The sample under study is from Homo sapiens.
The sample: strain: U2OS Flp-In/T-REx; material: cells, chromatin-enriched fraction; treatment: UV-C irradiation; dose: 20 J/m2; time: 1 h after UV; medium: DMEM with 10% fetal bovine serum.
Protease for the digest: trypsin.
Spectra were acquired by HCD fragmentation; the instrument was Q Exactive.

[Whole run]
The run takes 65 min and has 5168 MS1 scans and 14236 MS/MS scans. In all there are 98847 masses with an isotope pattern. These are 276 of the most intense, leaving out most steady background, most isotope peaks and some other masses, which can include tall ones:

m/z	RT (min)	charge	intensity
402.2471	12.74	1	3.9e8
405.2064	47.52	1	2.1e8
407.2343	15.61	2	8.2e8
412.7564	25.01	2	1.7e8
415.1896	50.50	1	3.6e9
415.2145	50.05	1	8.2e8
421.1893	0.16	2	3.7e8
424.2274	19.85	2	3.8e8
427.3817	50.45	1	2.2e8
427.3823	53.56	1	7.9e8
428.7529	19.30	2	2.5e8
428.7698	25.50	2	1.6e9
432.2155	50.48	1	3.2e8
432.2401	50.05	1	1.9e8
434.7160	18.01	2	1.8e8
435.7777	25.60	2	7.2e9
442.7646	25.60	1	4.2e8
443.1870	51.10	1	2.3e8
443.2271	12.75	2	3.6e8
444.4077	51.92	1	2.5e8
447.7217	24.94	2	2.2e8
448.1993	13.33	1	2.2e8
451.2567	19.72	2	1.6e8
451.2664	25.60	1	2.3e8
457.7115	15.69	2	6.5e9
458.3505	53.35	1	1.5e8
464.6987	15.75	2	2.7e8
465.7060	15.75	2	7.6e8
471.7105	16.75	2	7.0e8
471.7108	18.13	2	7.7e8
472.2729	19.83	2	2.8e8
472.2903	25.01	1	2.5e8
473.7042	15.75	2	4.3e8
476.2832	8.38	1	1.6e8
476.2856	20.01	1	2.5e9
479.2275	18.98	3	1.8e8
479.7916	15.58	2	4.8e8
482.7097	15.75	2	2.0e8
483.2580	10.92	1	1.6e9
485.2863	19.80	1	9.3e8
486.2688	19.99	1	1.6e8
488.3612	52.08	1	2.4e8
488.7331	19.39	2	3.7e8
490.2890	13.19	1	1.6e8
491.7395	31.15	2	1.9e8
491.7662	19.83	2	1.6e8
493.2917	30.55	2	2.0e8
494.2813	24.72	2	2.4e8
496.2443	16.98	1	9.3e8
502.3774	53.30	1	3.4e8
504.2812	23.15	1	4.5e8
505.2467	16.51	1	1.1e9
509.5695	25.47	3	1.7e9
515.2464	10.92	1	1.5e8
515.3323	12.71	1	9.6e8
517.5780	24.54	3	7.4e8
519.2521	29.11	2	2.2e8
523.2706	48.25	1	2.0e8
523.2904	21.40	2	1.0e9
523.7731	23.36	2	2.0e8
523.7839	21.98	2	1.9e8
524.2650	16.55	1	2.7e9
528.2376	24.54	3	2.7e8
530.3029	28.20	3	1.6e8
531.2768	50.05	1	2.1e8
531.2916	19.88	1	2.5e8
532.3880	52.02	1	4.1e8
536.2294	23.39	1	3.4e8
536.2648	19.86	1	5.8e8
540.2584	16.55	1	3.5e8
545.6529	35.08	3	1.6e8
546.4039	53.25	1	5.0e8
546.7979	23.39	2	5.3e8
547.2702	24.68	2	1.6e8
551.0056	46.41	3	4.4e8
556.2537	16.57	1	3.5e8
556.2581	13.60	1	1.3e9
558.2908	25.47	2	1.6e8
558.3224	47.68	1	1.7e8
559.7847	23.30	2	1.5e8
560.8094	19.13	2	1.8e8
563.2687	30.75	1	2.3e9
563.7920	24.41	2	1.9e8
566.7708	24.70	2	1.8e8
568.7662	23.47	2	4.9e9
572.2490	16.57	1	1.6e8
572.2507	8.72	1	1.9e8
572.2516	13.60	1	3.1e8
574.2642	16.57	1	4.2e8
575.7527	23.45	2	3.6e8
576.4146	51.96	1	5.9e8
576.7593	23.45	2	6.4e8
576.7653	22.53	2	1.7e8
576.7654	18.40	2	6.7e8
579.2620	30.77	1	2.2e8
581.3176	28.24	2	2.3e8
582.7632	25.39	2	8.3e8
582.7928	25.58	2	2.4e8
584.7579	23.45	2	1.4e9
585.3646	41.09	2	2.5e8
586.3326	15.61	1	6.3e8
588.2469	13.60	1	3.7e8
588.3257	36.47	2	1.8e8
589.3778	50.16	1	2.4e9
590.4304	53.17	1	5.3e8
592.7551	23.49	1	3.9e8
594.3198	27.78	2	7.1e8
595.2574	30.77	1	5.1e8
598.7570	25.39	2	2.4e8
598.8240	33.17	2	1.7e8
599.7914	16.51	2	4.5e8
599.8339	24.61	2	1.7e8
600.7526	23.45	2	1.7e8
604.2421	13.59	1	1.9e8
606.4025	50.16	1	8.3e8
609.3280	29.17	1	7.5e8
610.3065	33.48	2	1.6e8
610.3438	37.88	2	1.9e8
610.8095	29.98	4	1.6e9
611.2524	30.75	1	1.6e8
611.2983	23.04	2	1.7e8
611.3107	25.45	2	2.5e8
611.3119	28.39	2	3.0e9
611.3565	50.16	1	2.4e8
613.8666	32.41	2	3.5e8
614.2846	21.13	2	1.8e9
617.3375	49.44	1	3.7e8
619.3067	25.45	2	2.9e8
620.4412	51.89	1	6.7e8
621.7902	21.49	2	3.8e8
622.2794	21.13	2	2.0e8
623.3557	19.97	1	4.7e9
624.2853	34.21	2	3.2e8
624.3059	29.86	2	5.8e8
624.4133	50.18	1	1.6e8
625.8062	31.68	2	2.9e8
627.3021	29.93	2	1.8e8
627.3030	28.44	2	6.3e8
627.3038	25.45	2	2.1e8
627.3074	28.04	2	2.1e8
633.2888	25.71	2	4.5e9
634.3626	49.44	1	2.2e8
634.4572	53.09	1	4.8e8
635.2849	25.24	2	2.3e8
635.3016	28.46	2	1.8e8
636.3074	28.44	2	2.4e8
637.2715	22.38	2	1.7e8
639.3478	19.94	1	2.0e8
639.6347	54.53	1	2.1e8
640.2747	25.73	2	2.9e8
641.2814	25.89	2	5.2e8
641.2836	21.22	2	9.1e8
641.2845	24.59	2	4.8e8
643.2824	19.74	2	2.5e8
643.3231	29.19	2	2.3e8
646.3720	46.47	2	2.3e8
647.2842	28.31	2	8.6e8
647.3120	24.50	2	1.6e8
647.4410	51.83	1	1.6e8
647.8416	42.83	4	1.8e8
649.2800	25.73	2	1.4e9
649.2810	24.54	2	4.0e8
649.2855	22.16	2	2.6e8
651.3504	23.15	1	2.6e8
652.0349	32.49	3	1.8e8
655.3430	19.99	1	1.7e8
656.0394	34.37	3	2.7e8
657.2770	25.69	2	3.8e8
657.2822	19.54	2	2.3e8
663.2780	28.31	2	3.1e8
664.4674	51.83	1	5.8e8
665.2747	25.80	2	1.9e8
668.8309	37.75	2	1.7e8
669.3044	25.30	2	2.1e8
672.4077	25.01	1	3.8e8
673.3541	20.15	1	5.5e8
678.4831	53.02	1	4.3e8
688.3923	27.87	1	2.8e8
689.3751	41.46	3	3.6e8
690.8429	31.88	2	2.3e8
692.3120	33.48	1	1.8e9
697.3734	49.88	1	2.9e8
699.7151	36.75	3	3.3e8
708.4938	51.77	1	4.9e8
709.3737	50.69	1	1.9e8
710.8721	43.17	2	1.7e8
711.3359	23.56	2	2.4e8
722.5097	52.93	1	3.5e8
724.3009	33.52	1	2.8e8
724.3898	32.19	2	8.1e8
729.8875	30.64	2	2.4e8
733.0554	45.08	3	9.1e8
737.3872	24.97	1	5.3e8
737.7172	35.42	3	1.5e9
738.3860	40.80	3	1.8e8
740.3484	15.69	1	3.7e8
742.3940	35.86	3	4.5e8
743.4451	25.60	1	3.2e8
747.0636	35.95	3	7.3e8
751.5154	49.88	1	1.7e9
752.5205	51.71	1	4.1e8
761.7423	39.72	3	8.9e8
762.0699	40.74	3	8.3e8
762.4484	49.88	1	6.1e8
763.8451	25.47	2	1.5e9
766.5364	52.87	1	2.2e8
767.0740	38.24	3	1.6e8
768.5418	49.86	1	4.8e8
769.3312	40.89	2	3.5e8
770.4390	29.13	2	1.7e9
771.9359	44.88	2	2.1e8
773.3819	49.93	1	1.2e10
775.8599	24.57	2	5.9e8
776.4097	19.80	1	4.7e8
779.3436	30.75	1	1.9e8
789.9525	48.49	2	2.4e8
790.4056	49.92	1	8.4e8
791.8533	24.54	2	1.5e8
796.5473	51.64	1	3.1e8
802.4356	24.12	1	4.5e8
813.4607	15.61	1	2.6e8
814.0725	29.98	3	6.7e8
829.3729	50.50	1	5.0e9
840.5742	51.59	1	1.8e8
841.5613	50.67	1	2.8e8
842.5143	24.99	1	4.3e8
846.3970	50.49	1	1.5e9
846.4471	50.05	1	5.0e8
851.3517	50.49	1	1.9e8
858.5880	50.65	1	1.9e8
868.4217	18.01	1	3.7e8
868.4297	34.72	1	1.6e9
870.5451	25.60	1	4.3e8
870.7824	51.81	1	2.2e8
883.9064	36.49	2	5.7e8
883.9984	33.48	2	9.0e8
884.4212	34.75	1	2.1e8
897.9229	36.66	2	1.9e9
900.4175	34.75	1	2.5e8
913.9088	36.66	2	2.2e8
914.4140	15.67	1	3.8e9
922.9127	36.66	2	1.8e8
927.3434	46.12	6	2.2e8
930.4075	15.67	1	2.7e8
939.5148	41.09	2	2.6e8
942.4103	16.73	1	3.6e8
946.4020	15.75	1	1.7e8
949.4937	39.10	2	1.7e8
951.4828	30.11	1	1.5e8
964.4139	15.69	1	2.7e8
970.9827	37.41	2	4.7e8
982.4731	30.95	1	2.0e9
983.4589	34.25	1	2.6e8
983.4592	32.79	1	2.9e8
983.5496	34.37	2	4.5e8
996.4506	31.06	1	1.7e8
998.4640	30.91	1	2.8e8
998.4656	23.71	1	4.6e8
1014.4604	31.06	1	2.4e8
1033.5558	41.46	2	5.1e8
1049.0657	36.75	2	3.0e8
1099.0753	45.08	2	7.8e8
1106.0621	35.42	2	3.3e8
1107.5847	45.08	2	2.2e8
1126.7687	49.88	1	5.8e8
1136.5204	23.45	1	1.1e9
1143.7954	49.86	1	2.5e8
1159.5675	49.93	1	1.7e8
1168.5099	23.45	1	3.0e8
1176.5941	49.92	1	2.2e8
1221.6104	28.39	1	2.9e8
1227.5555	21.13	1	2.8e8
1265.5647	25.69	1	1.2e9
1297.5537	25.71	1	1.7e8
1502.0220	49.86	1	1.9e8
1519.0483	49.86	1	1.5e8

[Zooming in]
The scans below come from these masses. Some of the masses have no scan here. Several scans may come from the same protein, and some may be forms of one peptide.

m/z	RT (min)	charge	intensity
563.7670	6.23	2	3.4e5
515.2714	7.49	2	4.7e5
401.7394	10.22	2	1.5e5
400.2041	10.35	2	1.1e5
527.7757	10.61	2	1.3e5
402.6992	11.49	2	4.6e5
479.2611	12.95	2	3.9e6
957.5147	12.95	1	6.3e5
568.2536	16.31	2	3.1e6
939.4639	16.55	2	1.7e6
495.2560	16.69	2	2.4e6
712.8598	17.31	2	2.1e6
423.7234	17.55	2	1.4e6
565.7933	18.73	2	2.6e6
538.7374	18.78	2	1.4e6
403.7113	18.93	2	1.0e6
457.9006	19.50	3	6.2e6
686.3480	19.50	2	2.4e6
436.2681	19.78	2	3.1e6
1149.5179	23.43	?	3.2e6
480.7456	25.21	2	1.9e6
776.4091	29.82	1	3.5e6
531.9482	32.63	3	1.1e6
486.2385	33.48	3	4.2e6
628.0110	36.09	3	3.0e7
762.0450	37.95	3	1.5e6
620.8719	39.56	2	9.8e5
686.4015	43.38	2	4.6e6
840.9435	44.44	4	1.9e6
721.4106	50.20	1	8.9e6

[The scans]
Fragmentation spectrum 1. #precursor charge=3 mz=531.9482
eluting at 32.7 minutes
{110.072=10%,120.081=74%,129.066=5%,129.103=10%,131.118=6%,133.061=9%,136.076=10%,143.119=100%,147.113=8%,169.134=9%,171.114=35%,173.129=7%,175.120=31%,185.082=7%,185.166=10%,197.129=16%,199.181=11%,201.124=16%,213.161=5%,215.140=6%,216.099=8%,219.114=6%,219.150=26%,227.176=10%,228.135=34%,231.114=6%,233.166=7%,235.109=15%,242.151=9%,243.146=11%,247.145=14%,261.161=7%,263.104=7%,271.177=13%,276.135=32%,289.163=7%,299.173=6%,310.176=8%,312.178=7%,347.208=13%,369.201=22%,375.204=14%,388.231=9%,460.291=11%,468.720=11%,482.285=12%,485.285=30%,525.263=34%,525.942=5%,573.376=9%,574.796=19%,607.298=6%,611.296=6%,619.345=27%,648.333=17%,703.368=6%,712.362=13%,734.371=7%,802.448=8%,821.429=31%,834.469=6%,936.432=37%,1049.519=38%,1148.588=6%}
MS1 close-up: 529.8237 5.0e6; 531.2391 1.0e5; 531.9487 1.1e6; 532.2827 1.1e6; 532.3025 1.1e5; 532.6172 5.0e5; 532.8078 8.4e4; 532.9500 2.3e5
Assignments:
imm. H: 110.072
imm. F: 120.081
internal-GA: 129.066
a2: 143.119
b2: 171.114
y1: 175.120
internal-VI-CO: 185.166
internal-VI: 213.161
internal-AF: 219.114
internal-FV-CO: 219.150
b3: 228.135
internal-LGA: 242.151
internal-FV: 247.145
a4: 271.177
internal-GAF: 276.135
b4: 299.173
y5²⁺: 310.176
y2: 312.178
y3: 369.201
internal-GAFV: 375.204
y8²⁺: 468.720
y4: 482.285
y9²⁺: 525.263
parent-H2O³⁺: 525.942
y10²⁺: 574.796
y5: 619.345
y11²⁺: 648.333
y13²⁺: 712.362
y6: 734.371
y8: 936.432
y9: 1049.519
y10: 1148.588
Proposed peptide: GLGAFVIDSDHLGHR
Estimated probability: 99%

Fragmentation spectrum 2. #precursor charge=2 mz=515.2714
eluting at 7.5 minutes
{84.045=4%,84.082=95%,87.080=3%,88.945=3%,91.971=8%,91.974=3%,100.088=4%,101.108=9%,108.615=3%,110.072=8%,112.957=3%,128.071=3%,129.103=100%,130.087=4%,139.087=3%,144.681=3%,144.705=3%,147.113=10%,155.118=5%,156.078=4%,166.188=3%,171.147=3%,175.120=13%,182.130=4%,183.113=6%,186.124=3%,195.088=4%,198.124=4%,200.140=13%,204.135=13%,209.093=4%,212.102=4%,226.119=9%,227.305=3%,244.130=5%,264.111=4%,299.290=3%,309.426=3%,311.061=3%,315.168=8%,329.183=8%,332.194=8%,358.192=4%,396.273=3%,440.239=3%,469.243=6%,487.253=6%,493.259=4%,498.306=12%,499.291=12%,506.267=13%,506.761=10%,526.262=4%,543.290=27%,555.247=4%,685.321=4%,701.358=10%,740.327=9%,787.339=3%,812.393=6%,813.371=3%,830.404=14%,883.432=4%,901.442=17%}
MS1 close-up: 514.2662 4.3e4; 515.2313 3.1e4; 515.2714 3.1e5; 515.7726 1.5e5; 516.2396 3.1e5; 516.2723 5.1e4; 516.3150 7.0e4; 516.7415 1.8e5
Assignments:
imm. E-H2O: 84.045
imm. K-NH3: 84.082
a1: 101.108
y1-H2O: 129.103
y1-NH3: 130.087
y1: 147.113
b2-H2O: 182.130
b2-NH3: 183.113
y2-H2O: 186.124
b2: 200.140
y2: 204.135
b5²⁺: 244.130
y3-NH3: 315.168
b3: 329.183
y3: 332.194
b5-H2O: 469.243
b5: 487.253
parent-H2O²⁺: 506.267
parent-NH3²⁺: 506.761
y5-NH3: 526.262
y5: 543.290
y7: 701.358
y8-H2O: 812.393
y8-NH3: 813.371
y8: 830.404
b9: 883.432
y9: 901.442
Proposed peptide: KAEGTPNQGK
Estimated probability: 99%

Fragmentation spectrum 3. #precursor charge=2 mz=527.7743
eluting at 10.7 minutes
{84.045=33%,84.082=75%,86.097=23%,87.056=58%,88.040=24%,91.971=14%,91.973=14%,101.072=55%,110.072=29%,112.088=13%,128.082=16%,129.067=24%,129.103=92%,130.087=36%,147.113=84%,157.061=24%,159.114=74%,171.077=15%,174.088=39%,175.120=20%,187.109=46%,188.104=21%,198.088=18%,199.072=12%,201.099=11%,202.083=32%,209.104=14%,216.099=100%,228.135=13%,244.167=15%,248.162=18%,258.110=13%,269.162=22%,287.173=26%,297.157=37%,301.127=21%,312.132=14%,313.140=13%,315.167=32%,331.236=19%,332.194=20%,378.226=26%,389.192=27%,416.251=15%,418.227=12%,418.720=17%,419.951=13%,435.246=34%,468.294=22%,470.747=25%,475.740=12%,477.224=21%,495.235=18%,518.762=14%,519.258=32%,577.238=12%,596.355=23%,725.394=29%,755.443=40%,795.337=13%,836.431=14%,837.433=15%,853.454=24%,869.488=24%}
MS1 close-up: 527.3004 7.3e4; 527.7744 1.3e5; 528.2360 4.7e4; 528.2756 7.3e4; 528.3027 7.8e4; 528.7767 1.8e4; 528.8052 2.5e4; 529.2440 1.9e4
Assignments:
imm. E-H2O: 84.045
imm. K-NH3: 84.082
imm. L/I: 86.097
a1: 87.056
imm. Q: 101.072
imm. H: 110.072
y1-H2O: 129.103
y1-NH3: 130.087
y1: 147.113
a2: 174.088
b2: 202.083
b3-H2O: 312.132
y3: 331.236
y7-H2O²⁺: 418.227
y7-NH3²⁺: 418.720
y4: 468.294
y8²⁺: 470.747
parent-H2O²⁺: 518.762
parent-NH3²⁺: 519.258
y5: 596.355
y6: 725.394
b7: 795.337
y7-NH3: 836.431
y7: 853.454
Proposed peptide: NSQEQHALK
Estimated probability: 99%

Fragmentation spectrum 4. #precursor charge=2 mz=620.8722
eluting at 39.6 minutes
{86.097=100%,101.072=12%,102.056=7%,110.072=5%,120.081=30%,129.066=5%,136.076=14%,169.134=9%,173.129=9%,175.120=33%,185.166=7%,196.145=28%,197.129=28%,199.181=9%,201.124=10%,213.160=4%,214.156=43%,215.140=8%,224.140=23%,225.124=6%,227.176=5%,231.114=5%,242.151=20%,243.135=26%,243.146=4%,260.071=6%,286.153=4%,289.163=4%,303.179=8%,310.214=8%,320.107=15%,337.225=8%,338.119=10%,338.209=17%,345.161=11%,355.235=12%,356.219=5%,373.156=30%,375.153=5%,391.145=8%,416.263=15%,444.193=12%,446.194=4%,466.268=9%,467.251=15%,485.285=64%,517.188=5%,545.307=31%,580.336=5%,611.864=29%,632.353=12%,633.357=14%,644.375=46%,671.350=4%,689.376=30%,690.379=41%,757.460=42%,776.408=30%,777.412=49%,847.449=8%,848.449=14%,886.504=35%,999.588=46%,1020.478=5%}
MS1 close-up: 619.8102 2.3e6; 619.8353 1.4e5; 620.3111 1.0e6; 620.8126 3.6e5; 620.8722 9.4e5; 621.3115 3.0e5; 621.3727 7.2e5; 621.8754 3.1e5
Assignments:
imm. L/I: 86.097
a1: 101.072
imm. E: 102.056
y1: 175.120
internal-LV-CO: 185.166
internal-LL-CO: 199.181
internal-LV: 213.160
a2: 214.156
internal-LE-CO: 215.140
b2-H2O: 224.140
b2-NH3: 225.124
internal-LL: 227.176
b2: 242.151
internal-LE: 243.135
y2-NH3: 286.153
y2: 303.179
b3-H2O: 337.225
b3-NH3: 338.209
b3: 355.235
internal-LLE: 356.219
y3: 416.263
b4-H2O: 466.268
b4-NH3: 467.251
y4: 545.307
b5-NH3: 580.336
parent-H2O²⁺: 611.864
y5: 644.375
y6: 757.460
y7: 886.504
y8: 999.588
Proposed peptide: QLLELVELQR
Estimated probability: 99%

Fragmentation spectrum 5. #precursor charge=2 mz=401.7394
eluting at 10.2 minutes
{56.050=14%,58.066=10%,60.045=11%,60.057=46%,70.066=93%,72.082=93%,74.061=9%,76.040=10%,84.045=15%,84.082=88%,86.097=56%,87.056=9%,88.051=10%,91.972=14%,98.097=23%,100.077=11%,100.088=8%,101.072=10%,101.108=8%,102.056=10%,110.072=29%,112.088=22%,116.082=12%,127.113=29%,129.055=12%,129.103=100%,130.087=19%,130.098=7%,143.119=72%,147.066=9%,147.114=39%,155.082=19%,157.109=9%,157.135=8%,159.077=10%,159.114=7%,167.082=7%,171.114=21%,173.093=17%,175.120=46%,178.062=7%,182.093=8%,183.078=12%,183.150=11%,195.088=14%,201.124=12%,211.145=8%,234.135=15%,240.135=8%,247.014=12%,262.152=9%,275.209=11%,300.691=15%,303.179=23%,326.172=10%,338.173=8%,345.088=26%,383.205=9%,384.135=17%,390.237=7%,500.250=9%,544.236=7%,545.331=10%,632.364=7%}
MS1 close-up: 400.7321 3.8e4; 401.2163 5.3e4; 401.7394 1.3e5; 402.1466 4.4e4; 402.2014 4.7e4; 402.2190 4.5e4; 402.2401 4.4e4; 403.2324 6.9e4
Assignments:
imm. V: 72.082
imm. E-H2O: 84.045
imm. K-NH3: 84.082
imm. K: 101.108
imm. E: 102.056
y1-H2O: 129.103
y1-NH3: 130.087
a2: 143.119
y1: 147.114
b2: 171.114
y2: 275.209
y5: 632.364
Proposed peptide: AVEEVKK
Estimated probability: 85%

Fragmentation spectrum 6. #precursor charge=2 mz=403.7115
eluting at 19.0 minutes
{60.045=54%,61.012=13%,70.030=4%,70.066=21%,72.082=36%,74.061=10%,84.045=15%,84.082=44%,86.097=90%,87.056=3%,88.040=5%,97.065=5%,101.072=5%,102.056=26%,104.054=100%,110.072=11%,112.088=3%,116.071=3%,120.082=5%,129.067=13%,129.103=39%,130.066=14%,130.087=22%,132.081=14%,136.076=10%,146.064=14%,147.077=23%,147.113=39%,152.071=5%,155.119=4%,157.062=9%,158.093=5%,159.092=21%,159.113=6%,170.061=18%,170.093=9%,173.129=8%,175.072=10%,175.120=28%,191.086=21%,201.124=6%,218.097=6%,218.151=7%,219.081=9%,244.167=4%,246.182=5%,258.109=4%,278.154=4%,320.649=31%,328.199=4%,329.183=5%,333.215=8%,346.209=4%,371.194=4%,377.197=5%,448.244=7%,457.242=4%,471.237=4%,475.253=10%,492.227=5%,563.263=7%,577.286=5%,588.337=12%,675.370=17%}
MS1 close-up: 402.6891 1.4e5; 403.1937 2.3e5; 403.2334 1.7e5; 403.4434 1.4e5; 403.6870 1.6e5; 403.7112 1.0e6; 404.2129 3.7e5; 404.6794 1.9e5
Assignments:
imm. S: 60.045
imm. E-H2O: 84.045
imm. K-NH3: 84.082
imm. L/I: 86.097
imm. Q: 101.072
imm. E: 102.056
imm. M: 104.054
y1-H2O: 129.103
y1-NH3: 130.087
y1: 147.113
a2: 191.086
y2-NH3: 201.124
y2: 218.151
b2: 219.081
y3-H2O: 328.199
y3-NH3: 329.183
y3: 346.209
internal-LEQ: 371.194
y4-H2O: 457.242
y4: 475.253
y5: 588.337
y6: 675.370
Proposed peptide: MSLEQAK
Estimated probability: 99%

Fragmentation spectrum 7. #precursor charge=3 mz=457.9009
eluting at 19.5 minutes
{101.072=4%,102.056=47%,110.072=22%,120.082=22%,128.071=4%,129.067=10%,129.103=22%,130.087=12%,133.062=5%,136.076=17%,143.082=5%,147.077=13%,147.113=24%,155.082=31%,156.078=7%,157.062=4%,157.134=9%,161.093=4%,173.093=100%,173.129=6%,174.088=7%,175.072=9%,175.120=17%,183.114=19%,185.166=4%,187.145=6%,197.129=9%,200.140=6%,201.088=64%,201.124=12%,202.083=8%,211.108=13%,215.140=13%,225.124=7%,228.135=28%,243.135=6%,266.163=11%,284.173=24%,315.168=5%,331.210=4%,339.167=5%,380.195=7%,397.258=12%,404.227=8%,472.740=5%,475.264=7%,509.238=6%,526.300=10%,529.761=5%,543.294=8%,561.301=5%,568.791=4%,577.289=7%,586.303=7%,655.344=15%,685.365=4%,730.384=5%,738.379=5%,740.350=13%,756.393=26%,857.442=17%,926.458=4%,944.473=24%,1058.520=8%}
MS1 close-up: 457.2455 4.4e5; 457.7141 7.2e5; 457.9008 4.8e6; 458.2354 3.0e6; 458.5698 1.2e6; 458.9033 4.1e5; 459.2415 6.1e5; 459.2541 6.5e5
Assignments:
imm. E: 102.056
imm. H: 110.072
y1-H2O: 129.103
y1-NH3: 130.087
y1: 147.113
a2: 173.093
internal-NS-CO: 174.088
internal-LN-CO: 200.140
b2: 201.088
internal-NS: 202.083
internal-EL-CO: 215.140
internal-EL-H2O: 225.124
internal-LN: 228.135
internal-EL: 243.135
y2-H2O: 266.163
y2: 284.173
internal-LNS: 315.168
internal-ELH: 380.195
y3: 397.258
y8²⁺: 472.740
internal-EELH: 509.238
y4: 526.300
y9²⁺: 529.761
y10²⁺: 586.303
y5: 655.344
y6-H2O: 738.379
y6: 756.393
y7: 857.442
y8-H2O: 926.458
y8: 944.473
y9: 1058.520
Proposed peptide: AELNSTTEELHK
Estimated probability: 99%

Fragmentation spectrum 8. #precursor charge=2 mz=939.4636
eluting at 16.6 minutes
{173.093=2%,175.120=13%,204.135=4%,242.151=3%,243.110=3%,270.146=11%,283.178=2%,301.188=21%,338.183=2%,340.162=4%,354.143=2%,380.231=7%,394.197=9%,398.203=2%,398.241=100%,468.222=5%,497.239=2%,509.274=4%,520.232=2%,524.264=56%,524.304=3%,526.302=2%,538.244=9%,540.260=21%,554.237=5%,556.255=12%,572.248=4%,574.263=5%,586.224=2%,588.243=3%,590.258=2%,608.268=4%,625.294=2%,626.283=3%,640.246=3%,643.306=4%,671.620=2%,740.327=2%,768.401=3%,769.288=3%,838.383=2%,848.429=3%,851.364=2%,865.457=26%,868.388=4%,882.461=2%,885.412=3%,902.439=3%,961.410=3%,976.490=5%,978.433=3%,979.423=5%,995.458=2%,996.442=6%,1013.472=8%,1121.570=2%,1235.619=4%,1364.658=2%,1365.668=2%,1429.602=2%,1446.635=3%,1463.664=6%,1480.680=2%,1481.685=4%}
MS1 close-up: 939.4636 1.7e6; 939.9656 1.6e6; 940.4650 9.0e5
Assignments:
y2: 204.135
internal-NQ: 243.110
y3-H2O: 283.178
y3: 301.188
internal-QPN: 340.162
y4-H2O: 380.231
y4: 398.241
internal-NQQP: 468.222
b5-NH3: 497.239
y5-NH3: 509.274
y5: 526.302
b6-H2O: 625.294
b6-NH3: 626.283
b6: 643.306
b7-NH3: 740.327
y7: 768.401
y8-NH3: 848.429
y8: 865.457
b8-NH3: 868.388
b8: 885.412
y9-NH3: 976.490
b9-H2O: 995.458
b9-NH3: 996.442
b9: 1013.472
y10: 1121.570
y11: 1235.619
y12: 1364.658
y12 M+1: 1365.668
b13-NH3: 1463.664
b13: 1480.680
b13 M+1: 1481.685
Proposed peptide: LGTNQENQQPNQQPPGK
Estimated probability: 99%

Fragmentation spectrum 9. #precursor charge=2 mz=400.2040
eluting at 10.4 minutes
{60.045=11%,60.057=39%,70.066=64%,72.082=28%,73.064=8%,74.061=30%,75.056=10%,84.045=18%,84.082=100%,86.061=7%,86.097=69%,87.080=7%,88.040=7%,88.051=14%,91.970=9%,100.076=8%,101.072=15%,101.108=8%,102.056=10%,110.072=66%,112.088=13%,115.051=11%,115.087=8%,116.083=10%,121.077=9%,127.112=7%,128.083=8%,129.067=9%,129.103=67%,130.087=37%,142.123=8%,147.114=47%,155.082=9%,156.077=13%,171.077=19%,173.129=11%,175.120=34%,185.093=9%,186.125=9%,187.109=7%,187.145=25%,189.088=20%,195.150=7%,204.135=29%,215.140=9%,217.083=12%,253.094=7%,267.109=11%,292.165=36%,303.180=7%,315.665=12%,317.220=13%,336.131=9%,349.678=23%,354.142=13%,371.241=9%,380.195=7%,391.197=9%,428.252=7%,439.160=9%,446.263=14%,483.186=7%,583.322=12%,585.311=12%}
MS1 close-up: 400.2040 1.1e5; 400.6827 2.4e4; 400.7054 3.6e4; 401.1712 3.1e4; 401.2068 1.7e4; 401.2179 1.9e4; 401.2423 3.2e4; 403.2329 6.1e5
Assignments:
a1: 74.061
imm. E-H2O: 84.045
imm. K-NH3: 84.082
imm. L/I: 86.097
imm. D: 88.040
imm. K: 101.108
imm. E: 102.056
imm. H: 110.072
y1-H2O: 129.103
y1-NH3: 130.087
y1: 147.114
y2-H2O: 186.125
y2-NH3: 187.109
a2: 189.088
y2: 204.135
b2: 217.083
y5²⁺: 292.165
y3: 317.220
b3-H2O: 336.131
y6²⁺: 349.678
b3: 354.142
internal-HEL: 380.195
parent-H2O²⁺: 391.197
y4-H2O: 428.252
y4: 446.263
b4: 483.186
y5: 583.322
Proposed peptide: TDHELGK
Estimated probability: 99%

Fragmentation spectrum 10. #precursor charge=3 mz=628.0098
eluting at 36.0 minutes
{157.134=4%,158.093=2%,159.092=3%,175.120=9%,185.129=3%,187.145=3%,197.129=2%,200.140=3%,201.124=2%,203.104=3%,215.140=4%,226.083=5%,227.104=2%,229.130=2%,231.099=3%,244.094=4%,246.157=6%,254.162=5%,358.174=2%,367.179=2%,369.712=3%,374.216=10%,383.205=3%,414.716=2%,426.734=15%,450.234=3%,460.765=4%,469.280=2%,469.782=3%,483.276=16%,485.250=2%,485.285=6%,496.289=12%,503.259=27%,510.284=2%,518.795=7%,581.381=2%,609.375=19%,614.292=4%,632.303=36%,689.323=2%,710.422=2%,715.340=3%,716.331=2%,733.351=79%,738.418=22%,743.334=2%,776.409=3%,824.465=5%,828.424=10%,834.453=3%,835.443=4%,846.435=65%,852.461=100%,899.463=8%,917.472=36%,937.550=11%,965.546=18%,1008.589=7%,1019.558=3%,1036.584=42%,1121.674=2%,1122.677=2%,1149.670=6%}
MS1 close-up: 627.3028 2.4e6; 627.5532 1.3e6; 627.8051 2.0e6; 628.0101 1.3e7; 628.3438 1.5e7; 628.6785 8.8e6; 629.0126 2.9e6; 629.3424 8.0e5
Assignments: nothing assigned
Proposed peptide: unassigned

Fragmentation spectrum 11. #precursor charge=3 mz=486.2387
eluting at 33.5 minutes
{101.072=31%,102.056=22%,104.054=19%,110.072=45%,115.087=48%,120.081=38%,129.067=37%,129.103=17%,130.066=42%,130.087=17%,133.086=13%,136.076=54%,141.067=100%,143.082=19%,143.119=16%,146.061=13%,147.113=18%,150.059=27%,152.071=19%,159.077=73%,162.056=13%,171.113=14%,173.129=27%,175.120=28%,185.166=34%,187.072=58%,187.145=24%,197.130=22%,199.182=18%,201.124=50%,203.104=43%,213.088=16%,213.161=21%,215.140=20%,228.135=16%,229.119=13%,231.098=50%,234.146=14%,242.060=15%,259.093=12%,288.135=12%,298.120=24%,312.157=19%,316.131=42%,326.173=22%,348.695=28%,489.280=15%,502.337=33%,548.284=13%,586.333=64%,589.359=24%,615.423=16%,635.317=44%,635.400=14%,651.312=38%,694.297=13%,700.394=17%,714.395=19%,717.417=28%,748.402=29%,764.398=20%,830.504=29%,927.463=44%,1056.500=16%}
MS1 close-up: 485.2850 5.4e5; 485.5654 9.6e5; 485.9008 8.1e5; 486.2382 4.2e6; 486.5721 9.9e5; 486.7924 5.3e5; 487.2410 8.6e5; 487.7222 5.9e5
Assignments:
imm. E: 102.056
imm. H: 110.072
y1-H2O: 129.103
y1-NH3: 130.087
imm. Y: 136.076
y1: 147.113
a2: 159.077
b2: 187.072
y5: 651.312
y6: 764.398
y7: 927.463
y8: 1056.500
Proposed peptide: ADLTEYLSTH(ox)YK
Estimated probability: 25%

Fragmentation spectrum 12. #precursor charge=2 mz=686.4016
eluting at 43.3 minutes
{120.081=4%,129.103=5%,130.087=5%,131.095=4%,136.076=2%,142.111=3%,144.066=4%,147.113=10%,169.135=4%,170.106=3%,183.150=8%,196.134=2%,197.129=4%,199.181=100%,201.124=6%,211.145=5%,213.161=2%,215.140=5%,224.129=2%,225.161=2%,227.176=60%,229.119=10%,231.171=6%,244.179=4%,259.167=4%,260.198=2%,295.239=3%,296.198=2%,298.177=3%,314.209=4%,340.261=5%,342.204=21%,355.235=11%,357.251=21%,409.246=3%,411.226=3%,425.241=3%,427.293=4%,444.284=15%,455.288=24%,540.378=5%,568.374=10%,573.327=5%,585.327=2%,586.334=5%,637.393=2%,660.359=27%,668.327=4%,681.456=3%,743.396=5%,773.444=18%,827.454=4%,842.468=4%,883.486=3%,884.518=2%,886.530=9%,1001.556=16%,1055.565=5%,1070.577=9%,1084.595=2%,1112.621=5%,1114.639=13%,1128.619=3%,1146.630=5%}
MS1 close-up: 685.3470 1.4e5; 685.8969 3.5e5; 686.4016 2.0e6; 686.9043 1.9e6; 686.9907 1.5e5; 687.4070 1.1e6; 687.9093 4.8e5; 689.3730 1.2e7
Assignments:
y1-H2O: 129.103
y1-NH3: 130.087
y1: 147.113
y2: 260.198
y6: 773.444
b7: 827.454
y8: 1001.556
y9: 1114.639
Proposed peptide: KELIDDIERLK
Estimated probability: 90%

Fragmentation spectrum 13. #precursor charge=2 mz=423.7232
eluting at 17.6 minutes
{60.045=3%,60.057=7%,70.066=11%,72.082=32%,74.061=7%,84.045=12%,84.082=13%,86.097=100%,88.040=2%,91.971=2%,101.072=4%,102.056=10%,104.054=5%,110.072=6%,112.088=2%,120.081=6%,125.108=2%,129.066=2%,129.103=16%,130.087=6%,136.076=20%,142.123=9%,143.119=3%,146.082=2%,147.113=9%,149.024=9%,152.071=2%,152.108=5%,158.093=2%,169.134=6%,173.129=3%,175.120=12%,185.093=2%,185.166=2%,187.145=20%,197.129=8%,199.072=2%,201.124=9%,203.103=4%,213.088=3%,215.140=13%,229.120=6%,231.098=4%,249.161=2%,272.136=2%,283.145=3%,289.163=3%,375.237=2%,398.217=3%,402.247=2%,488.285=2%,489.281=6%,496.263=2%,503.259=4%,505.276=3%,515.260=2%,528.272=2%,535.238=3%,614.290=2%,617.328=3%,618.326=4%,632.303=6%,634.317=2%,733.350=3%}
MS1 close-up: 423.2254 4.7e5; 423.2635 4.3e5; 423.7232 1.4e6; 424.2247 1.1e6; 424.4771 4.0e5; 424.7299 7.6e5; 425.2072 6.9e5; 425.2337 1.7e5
Assignments:
imm. T: 74.061
imm. E-H2O: 84.045
imm. L/I: 86.097
imm. Q: 101.072
imm. E: 102.056
imm. R-NH3: 112.088
y1-NH3: 158.093
y1: 175.120
a2: 187.145
b2-H2O: 197.129
b2: 215.140
y4: 503.259
y5-H2O: 614.290
y5: 632.303
y6: 733.350
Proposed peptide: LTEEQAR
Estimated probability: 60%

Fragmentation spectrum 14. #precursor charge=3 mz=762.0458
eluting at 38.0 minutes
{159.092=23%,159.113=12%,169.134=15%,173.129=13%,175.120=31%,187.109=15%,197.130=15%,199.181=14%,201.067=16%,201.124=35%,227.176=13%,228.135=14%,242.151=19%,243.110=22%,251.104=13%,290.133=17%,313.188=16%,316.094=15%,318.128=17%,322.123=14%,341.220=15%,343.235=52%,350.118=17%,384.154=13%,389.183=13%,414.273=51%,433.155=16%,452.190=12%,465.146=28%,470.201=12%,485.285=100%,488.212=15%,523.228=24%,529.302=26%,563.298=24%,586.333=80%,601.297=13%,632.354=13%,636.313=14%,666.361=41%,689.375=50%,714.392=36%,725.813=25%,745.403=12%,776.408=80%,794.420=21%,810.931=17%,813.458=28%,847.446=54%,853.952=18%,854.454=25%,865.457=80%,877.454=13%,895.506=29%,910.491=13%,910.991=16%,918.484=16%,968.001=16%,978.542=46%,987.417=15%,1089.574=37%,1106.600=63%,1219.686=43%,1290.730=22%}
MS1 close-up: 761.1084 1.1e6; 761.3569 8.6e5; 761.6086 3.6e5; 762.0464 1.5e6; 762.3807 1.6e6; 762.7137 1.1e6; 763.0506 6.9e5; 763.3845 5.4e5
Assignments:
imm. W: 159.092
internal-PV-CO: 169.134
internal-LS-CO: 173.129
internal-PV: 197.130
internal-LS: 201.124
internal-IQ: 242.151
internal-NQ: 243.110
internal-QAI: 313.188
a2: 322.123
y3: 343.235
b2: 350.118
y4: 414.273
internal-AQHD: 452.190
b3: 465.146
y5: 529.302
y6: 666.361
y7-H2O: 776.408
y7: 794.420
y8-H2O: 847.446
y16²⁺: 853.952
y16²⁺ M+1: 854.454
y8: 865.457
y17²⁺: 910.491
y17²⁺ M+1: 910.991
y18²⁺: 968.001
y9: 978.542
y10-NH3: 1089.574
y10: 1106.600
y11: 1219.686
y12: 1290.730
Proposed peptide: M(ox)W(ox)DLSSNQAIQIAQHDAPVK
Estimated probability: 90%

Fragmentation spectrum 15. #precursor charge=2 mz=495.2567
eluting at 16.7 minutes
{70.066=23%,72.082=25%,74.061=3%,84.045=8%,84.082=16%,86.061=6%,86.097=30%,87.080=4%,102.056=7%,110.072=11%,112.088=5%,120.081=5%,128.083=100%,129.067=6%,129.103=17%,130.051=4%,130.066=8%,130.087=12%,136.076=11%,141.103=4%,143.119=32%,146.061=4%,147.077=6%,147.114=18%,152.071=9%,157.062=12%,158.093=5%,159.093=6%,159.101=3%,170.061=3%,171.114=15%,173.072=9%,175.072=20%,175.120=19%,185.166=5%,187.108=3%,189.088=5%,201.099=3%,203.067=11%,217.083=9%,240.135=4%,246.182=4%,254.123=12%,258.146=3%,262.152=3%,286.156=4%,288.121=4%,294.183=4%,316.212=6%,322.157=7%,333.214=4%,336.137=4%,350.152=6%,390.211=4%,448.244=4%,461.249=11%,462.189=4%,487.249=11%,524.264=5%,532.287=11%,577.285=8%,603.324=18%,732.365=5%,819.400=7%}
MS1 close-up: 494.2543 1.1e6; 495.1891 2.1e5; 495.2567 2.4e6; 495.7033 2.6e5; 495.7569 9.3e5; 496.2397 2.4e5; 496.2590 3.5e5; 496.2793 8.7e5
Assignments:
imm. E-H2O: 84.045
imm. L/I: 86.097
imm. E: 102.056
imm. R-NH3: 112.088
a2: 143.119
y1-NH3: 158.093
b2: 171.114
y1: 175.120
b3-H2O: 240.135
b3: 258.146
y2: 262.152
internal-SEA: 288.121
y3: 390.211
y4: 461.249
y5: 532.287
y6: 603.324
y7: 732.365
y8: 819.400
Proposed peptide: GLSEAAAQSR
Estimated probability: 99%

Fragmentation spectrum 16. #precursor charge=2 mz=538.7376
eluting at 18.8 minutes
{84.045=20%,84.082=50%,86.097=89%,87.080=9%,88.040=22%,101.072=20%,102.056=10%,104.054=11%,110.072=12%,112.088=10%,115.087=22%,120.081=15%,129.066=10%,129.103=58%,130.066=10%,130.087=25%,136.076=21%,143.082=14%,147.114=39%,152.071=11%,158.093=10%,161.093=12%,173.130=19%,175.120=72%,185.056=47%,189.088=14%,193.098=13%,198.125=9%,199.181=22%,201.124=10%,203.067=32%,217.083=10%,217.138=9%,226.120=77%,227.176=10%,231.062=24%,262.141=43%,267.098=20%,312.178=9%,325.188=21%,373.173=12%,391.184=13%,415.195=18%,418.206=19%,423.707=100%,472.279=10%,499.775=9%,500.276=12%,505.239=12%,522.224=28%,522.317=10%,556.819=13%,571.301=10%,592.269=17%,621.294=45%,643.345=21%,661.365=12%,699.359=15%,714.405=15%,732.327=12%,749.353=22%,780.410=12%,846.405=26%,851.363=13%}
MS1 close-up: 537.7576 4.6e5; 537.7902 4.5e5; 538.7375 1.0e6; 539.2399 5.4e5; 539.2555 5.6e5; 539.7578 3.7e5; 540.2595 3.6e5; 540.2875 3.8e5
Assignments:
imm. E-H2O: 84.045
imm. K-NH3: 84.082
a1: 88.040
imm. Q: 101.072
imm. E: 102.056
imm. M: 104.054
y1-H2O: 129.103
y1-NH3: 130.087
y1: 147.114
a2: 203.067
b2: 231.062
y2: 262.141
internal-PQV: 325.188
y3-H2O: 373.173
y3: 391.184
y7-NH3²⁺: 415.195
y7²⁺: 423.707
y4: 522.224
y5: 621.294
y6-NH3: 732.327
y6: 749.353
y7: 846.405
Proposed peptide: DDPQVMEDK
Estimated probability: 99%

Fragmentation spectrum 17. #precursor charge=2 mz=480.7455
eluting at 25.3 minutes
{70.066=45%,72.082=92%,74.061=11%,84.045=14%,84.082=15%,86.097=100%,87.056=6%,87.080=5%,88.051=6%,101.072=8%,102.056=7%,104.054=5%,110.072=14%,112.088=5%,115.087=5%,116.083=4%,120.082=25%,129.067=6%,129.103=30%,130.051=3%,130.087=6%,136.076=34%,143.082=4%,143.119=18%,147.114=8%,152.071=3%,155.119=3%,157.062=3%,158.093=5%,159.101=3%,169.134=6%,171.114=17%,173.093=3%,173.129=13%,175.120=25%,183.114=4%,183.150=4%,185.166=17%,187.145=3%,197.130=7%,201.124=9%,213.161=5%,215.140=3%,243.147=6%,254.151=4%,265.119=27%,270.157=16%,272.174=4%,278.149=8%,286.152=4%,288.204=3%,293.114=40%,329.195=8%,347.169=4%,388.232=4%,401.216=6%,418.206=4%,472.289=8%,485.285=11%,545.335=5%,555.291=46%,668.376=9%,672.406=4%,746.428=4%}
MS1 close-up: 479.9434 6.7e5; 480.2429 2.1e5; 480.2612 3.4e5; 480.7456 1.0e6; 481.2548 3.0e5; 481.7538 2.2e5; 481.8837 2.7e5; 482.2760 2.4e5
Assignments:
imm. P: 70.066
imm. E-H2O: 84.045
imm. L/I: 86.097
imm. E: 102.056
imm. R-NH3: 112.088
imm. Y: 136.076
y1-NH3: 158.093
y1: 175.120
a2: 265.119
y2: 272.174
y5²⁺: 278.149
b2: 293.114
y3: 329.195
y5: 555.291
y6: 668.376
Proposed peptide: YEIPEGPR
Estimated probability: 99%

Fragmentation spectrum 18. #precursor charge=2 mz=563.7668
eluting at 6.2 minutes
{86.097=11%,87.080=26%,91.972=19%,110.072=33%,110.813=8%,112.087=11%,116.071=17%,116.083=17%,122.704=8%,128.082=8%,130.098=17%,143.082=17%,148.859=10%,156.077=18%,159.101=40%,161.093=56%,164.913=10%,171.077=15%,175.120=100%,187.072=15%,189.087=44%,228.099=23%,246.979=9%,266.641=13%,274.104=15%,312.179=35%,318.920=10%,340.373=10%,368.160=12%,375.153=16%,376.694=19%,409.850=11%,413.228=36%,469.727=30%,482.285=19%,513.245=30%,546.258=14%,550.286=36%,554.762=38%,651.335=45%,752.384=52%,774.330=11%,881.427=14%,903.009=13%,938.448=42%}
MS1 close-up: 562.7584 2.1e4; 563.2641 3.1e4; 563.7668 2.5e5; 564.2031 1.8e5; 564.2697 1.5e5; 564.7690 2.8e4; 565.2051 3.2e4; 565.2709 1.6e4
Assignments:
imm. H: 110.072
imm. R-NH3: 112.087
a2: 161.093
b2-H2O: 171.077
y1: 175.120
internal-GE: 187.072
b2: 189.087
b3-H2O: 228.099
internal-SGE: 274.104
y2: 312.179
b4: 375.153
y6²⁺: 376.694
y3: 413.228
y8²⁺: 469.727
y9²⁺: 513.245
y4: 550.286
parent-H2O²⁺: 554.762
y5: 651.335
y6: 752.384
y7: 881.427
y8: 938.448
Proposed peptide: TSGETTHTHR
Estimated probability: 99%

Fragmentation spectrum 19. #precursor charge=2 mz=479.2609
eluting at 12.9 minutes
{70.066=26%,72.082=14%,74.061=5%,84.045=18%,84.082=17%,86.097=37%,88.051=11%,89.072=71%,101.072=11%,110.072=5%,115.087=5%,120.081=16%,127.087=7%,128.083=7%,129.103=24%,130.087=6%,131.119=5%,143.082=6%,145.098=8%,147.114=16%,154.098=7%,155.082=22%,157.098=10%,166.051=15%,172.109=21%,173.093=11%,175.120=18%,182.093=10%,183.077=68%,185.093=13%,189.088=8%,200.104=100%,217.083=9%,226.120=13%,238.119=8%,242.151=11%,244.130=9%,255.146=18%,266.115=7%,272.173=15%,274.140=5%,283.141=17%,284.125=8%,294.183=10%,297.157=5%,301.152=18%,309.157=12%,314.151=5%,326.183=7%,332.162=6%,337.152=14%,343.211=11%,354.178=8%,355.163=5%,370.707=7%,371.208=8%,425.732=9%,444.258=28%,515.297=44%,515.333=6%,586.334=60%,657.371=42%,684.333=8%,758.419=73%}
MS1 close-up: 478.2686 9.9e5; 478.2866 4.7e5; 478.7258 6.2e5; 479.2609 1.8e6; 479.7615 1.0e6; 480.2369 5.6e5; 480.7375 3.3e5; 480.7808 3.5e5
Assignments:
imm. P: 70.066
imm. V: 72.082
imm. T: 74.061
imm. Q-NH3: 84.045
imm. Q: 101.072
a2: 145.098
b2-H2O: 155.082
b2: 173.093
y1: 175.120
b3-H2O: 226.120
b3: 244.130
b4-H2O: 354.178
b4-NH3: 355.163
y5: 586.334
b7: 684.333
Proposed peptide: ATAQPSQVR
Estimated probability: 85%
Alternatives: GVSQAPTAAR 10%
More than one sequence is compatible with the scan.

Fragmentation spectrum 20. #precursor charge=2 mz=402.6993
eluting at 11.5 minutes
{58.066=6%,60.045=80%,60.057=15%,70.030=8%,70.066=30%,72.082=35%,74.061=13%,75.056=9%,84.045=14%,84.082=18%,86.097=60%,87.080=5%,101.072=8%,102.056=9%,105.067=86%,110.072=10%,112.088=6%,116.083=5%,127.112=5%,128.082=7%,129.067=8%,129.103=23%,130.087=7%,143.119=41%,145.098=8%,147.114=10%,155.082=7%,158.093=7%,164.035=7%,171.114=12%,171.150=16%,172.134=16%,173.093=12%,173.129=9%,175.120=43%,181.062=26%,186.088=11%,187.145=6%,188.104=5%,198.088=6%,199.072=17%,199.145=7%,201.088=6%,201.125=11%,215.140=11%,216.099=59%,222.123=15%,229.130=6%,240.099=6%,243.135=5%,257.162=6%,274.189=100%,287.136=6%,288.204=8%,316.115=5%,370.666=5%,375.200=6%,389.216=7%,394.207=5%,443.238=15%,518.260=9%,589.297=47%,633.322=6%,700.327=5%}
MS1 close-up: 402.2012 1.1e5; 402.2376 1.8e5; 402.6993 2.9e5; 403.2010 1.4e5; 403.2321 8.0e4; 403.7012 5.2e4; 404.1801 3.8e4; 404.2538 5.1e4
Assignments:
a1: 60.045
imm. V: 72.082
imm. E-H2O: 84.045
imm. Q: 101.072
imm. E: 102.056
imm. R-NH3: 112.088
y1-NH3: 158.093
internal-AE-CO: 173.093
y1: 175.120
a2: 188.104
b2-H2O: 198.088
b2-NH3: 199.072
internal-AE: 201.088
b2: 216.099
y2-NH3: 257.162
y2: 274.189
b3: 287.136
internal-AED: 316.115
y3: 389.216
y4: 518.260
y5: 589.297
y6-NH3: 700.327
Proposed peptide: SQAEDVR
Estimated probability: 99%

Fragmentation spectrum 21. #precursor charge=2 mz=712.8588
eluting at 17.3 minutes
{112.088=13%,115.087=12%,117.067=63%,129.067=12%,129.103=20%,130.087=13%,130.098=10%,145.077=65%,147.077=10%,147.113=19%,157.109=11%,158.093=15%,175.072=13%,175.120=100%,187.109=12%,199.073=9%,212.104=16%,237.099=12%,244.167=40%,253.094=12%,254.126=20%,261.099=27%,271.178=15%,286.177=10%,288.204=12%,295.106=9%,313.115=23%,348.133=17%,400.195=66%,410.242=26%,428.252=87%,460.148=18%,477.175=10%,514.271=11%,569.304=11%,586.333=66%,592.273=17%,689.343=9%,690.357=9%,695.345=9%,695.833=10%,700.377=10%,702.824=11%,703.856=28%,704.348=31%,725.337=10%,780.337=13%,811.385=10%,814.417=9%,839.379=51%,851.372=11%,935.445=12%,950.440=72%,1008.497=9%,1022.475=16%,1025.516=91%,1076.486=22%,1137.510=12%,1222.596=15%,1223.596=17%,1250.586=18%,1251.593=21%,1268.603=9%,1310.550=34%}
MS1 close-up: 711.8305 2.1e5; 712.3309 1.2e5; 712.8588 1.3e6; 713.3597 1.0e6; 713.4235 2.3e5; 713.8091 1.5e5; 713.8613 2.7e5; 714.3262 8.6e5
Assignments:
imm. R-NH3: 112.088
y1-H2O: 157.109
y1-NH3: 158.093
y1: 175.120
internal-PGG: 212.104
y2-NH3: 271.178
y2: 288.204
b3: 400.195
y6-NH3: 569.304
y6: 586.333
y7: 700.377
parent-H2O²⁺: 703.856
parent-NH3²⁺: 704.348
b6: 725.337
a7: 811.385
y8: 814.417
b7: 839.379
y10-NH3: 1008.497
y10: 1025.516
b11: 1137.510
a12: 1222.596
a12 M+1: 1223.596
b12: 1250.586
b12 M+1: 1251.593
Proposed peptide: (ac)-SNRPNNNPGGSLR
Estimated probability: 99%

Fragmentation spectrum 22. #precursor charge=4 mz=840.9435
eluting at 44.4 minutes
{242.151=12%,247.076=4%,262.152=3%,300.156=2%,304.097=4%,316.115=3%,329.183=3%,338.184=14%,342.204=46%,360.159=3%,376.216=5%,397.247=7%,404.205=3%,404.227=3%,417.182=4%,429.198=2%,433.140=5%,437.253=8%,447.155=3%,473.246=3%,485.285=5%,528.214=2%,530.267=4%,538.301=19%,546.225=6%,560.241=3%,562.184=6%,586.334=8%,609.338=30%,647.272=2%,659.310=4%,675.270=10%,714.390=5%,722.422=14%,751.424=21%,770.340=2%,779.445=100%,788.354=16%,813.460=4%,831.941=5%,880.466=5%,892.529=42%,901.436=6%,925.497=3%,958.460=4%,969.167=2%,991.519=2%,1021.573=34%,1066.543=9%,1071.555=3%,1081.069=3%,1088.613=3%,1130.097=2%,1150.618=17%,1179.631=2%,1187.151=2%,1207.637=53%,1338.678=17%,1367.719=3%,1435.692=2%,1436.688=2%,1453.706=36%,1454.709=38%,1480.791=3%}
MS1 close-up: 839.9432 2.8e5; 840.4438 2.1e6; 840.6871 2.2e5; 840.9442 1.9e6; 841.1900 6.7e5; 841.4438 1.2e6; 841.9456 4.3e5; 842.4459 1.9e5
Assignments:
b2: 242.151
b3: 329.183
y6²⁺: 376.216
y3: 404.227
y6: 751.424
y7: 880.466
y8: 1066.543
y18-H2O²⁺: 1071.555
y19²⁺: 1130.097
y9: 1179.631
y11: 1367.719
y12: 1480.791
Proposed peptide: LQSQMSGQQLVEQSHVVLSTLWEPHITQR via the M+1 peak
Estimated probability: 85%

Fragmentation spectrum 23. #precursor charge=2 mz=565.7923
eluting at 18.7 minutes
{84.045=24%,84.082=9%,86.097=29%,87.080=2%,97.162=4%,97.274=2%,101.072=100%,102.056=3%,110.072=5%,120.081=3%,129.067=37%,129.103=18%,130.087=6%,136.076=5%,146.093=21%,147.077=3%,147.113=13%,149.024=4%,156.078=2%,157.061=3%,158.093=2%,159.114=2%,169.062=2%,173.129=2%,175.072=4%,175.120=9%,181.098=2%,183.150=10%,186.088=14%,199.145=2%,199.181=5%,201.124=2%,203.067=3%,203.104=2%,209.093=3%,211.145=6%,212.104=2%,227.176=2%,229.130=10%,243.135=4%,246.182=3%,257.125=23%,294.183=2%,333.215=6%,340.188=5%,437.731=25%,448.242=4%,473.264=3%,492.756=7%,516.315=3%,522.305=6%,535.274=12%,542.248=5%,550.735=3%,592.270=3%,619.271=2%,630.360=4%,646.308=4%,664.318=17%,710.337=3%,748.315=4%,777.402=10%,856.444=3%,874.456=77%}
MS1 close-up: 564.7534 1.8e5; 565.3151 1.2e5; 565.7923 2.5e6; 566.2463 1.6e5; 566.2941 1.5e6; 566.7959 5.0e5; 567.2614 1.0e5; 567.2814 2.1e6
Assignments:
imm. E-H2O: 84.045
imm. K-NH3: 84.082
imm. L/I: 86.097
a2: 101.072
imm. E: 102.056
b2: 129.067
y1-H2O: 129.103
y1-NH3: 130.087
y1: 147.113
internal-GQ-CO: 158.093
internal-SD-CO: 175.072
internal-PL-CO: 183.150
internal-GQ: 186.088
internal-SD: 203.067
internal-PL: 211.145
a3: 229.130
internal-LE: 243.135
y2: 246.182
b3: 257.125
y3: 333.215
internal-PLE: 340.188
y8²⁺: 437.731
y4: 448.242
y9-H2O²⁺: 492.756
y5: 535.274
internal-PLESD: 542.248
y6-H2O: 646.308
y6: 664.318
y7: 777.402
y8-H2O: 856.444
y8: 874.456
Proposed peptide: AGQPLESDSVK
Estimated probability: 99%

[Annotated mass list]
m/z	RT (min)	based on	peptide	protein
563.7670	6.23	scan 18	TSGETTHTHR	MKI67
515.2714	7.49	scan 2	KAEGTPNQGK	RRBP1
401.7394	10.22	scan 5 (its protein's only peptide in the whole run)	AVEEVKK	QKI (rests on one peptide)
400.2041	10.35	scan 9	TDHELGK	RACGAP1
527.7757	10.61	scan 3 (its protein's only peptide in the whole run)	NSQEQHALK	USP16 (rests on one peptide)
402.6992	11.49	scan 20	SQAEDVR	IDH3B
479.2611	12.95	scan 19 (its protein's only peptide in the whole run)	ATAQPSQVR	FTHL17 (rests on one peptide)
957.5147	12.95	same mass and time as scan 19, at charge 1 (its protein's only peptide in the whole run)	ATAQPSQVR	FTHL17 (rests on one peptide)
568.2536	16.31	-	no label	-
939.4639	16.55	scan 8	LGTNQENQQPNQQPPGK	KIF20A
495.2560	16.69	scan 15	GLSEAAAQSR	COASY
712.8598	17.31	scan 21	(ac)-SNRPNNNPGGSLR	TRIP12
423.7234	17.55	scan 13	LTEEQAR (uncertain)	DLG1 (or a close relative), if the peptide is right
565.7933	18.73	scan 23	AGQPLESDSVK	TBC1D24
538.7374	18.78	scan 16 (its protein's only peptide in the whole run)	DDPQVMEDK	PRR3 (rests on one peptide)
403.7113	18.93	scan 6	MSLEQAK	RNMT
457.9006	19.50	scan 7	AELNSTTEELHK	KIF20A
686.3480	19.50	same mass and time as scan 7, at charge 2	AELNSTTEELHK	KIF20A
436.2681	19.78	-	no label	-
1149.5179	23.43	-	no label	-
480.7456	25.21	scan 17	YEIPEGPR	BARD1
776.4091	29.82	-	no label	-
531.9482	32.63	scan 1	GLGAFVIDSDHLGHR	COASY
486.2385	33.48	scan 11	ADLTEYLSTH(ox)YK (only a guess)	UQCRC1, if the peptide is right
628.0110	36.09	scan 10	no label	-
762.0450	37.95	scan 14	M(ox)W(ox)DLSSNQAIQIAQHDAPVK	RAE1
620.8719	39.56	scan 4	QLLELVELQR	HELZ2
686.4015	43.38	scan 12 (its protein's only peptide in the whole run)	KELIDDIERLK	CYTH3 (rests on one peptide)
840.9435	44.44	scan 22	LQSQMSGQQLVEQSHVVLSTLWEPHITQR via the M+1 peak	COASY
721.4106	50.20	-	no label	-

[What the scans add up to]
- Scans 1, 15 and 22: 3 peptides of Bifunctional coenzyme A synthase (COASY, Q13057). These scans cover residues 380-394 and 505-543 of its 564 residues.
- Scans 7 and 8: 2 peptides of Kinesin-like protein KIF20A (KIF20A, O95235). These scans cover residues 701-712 and 830-846 of its 890 residues.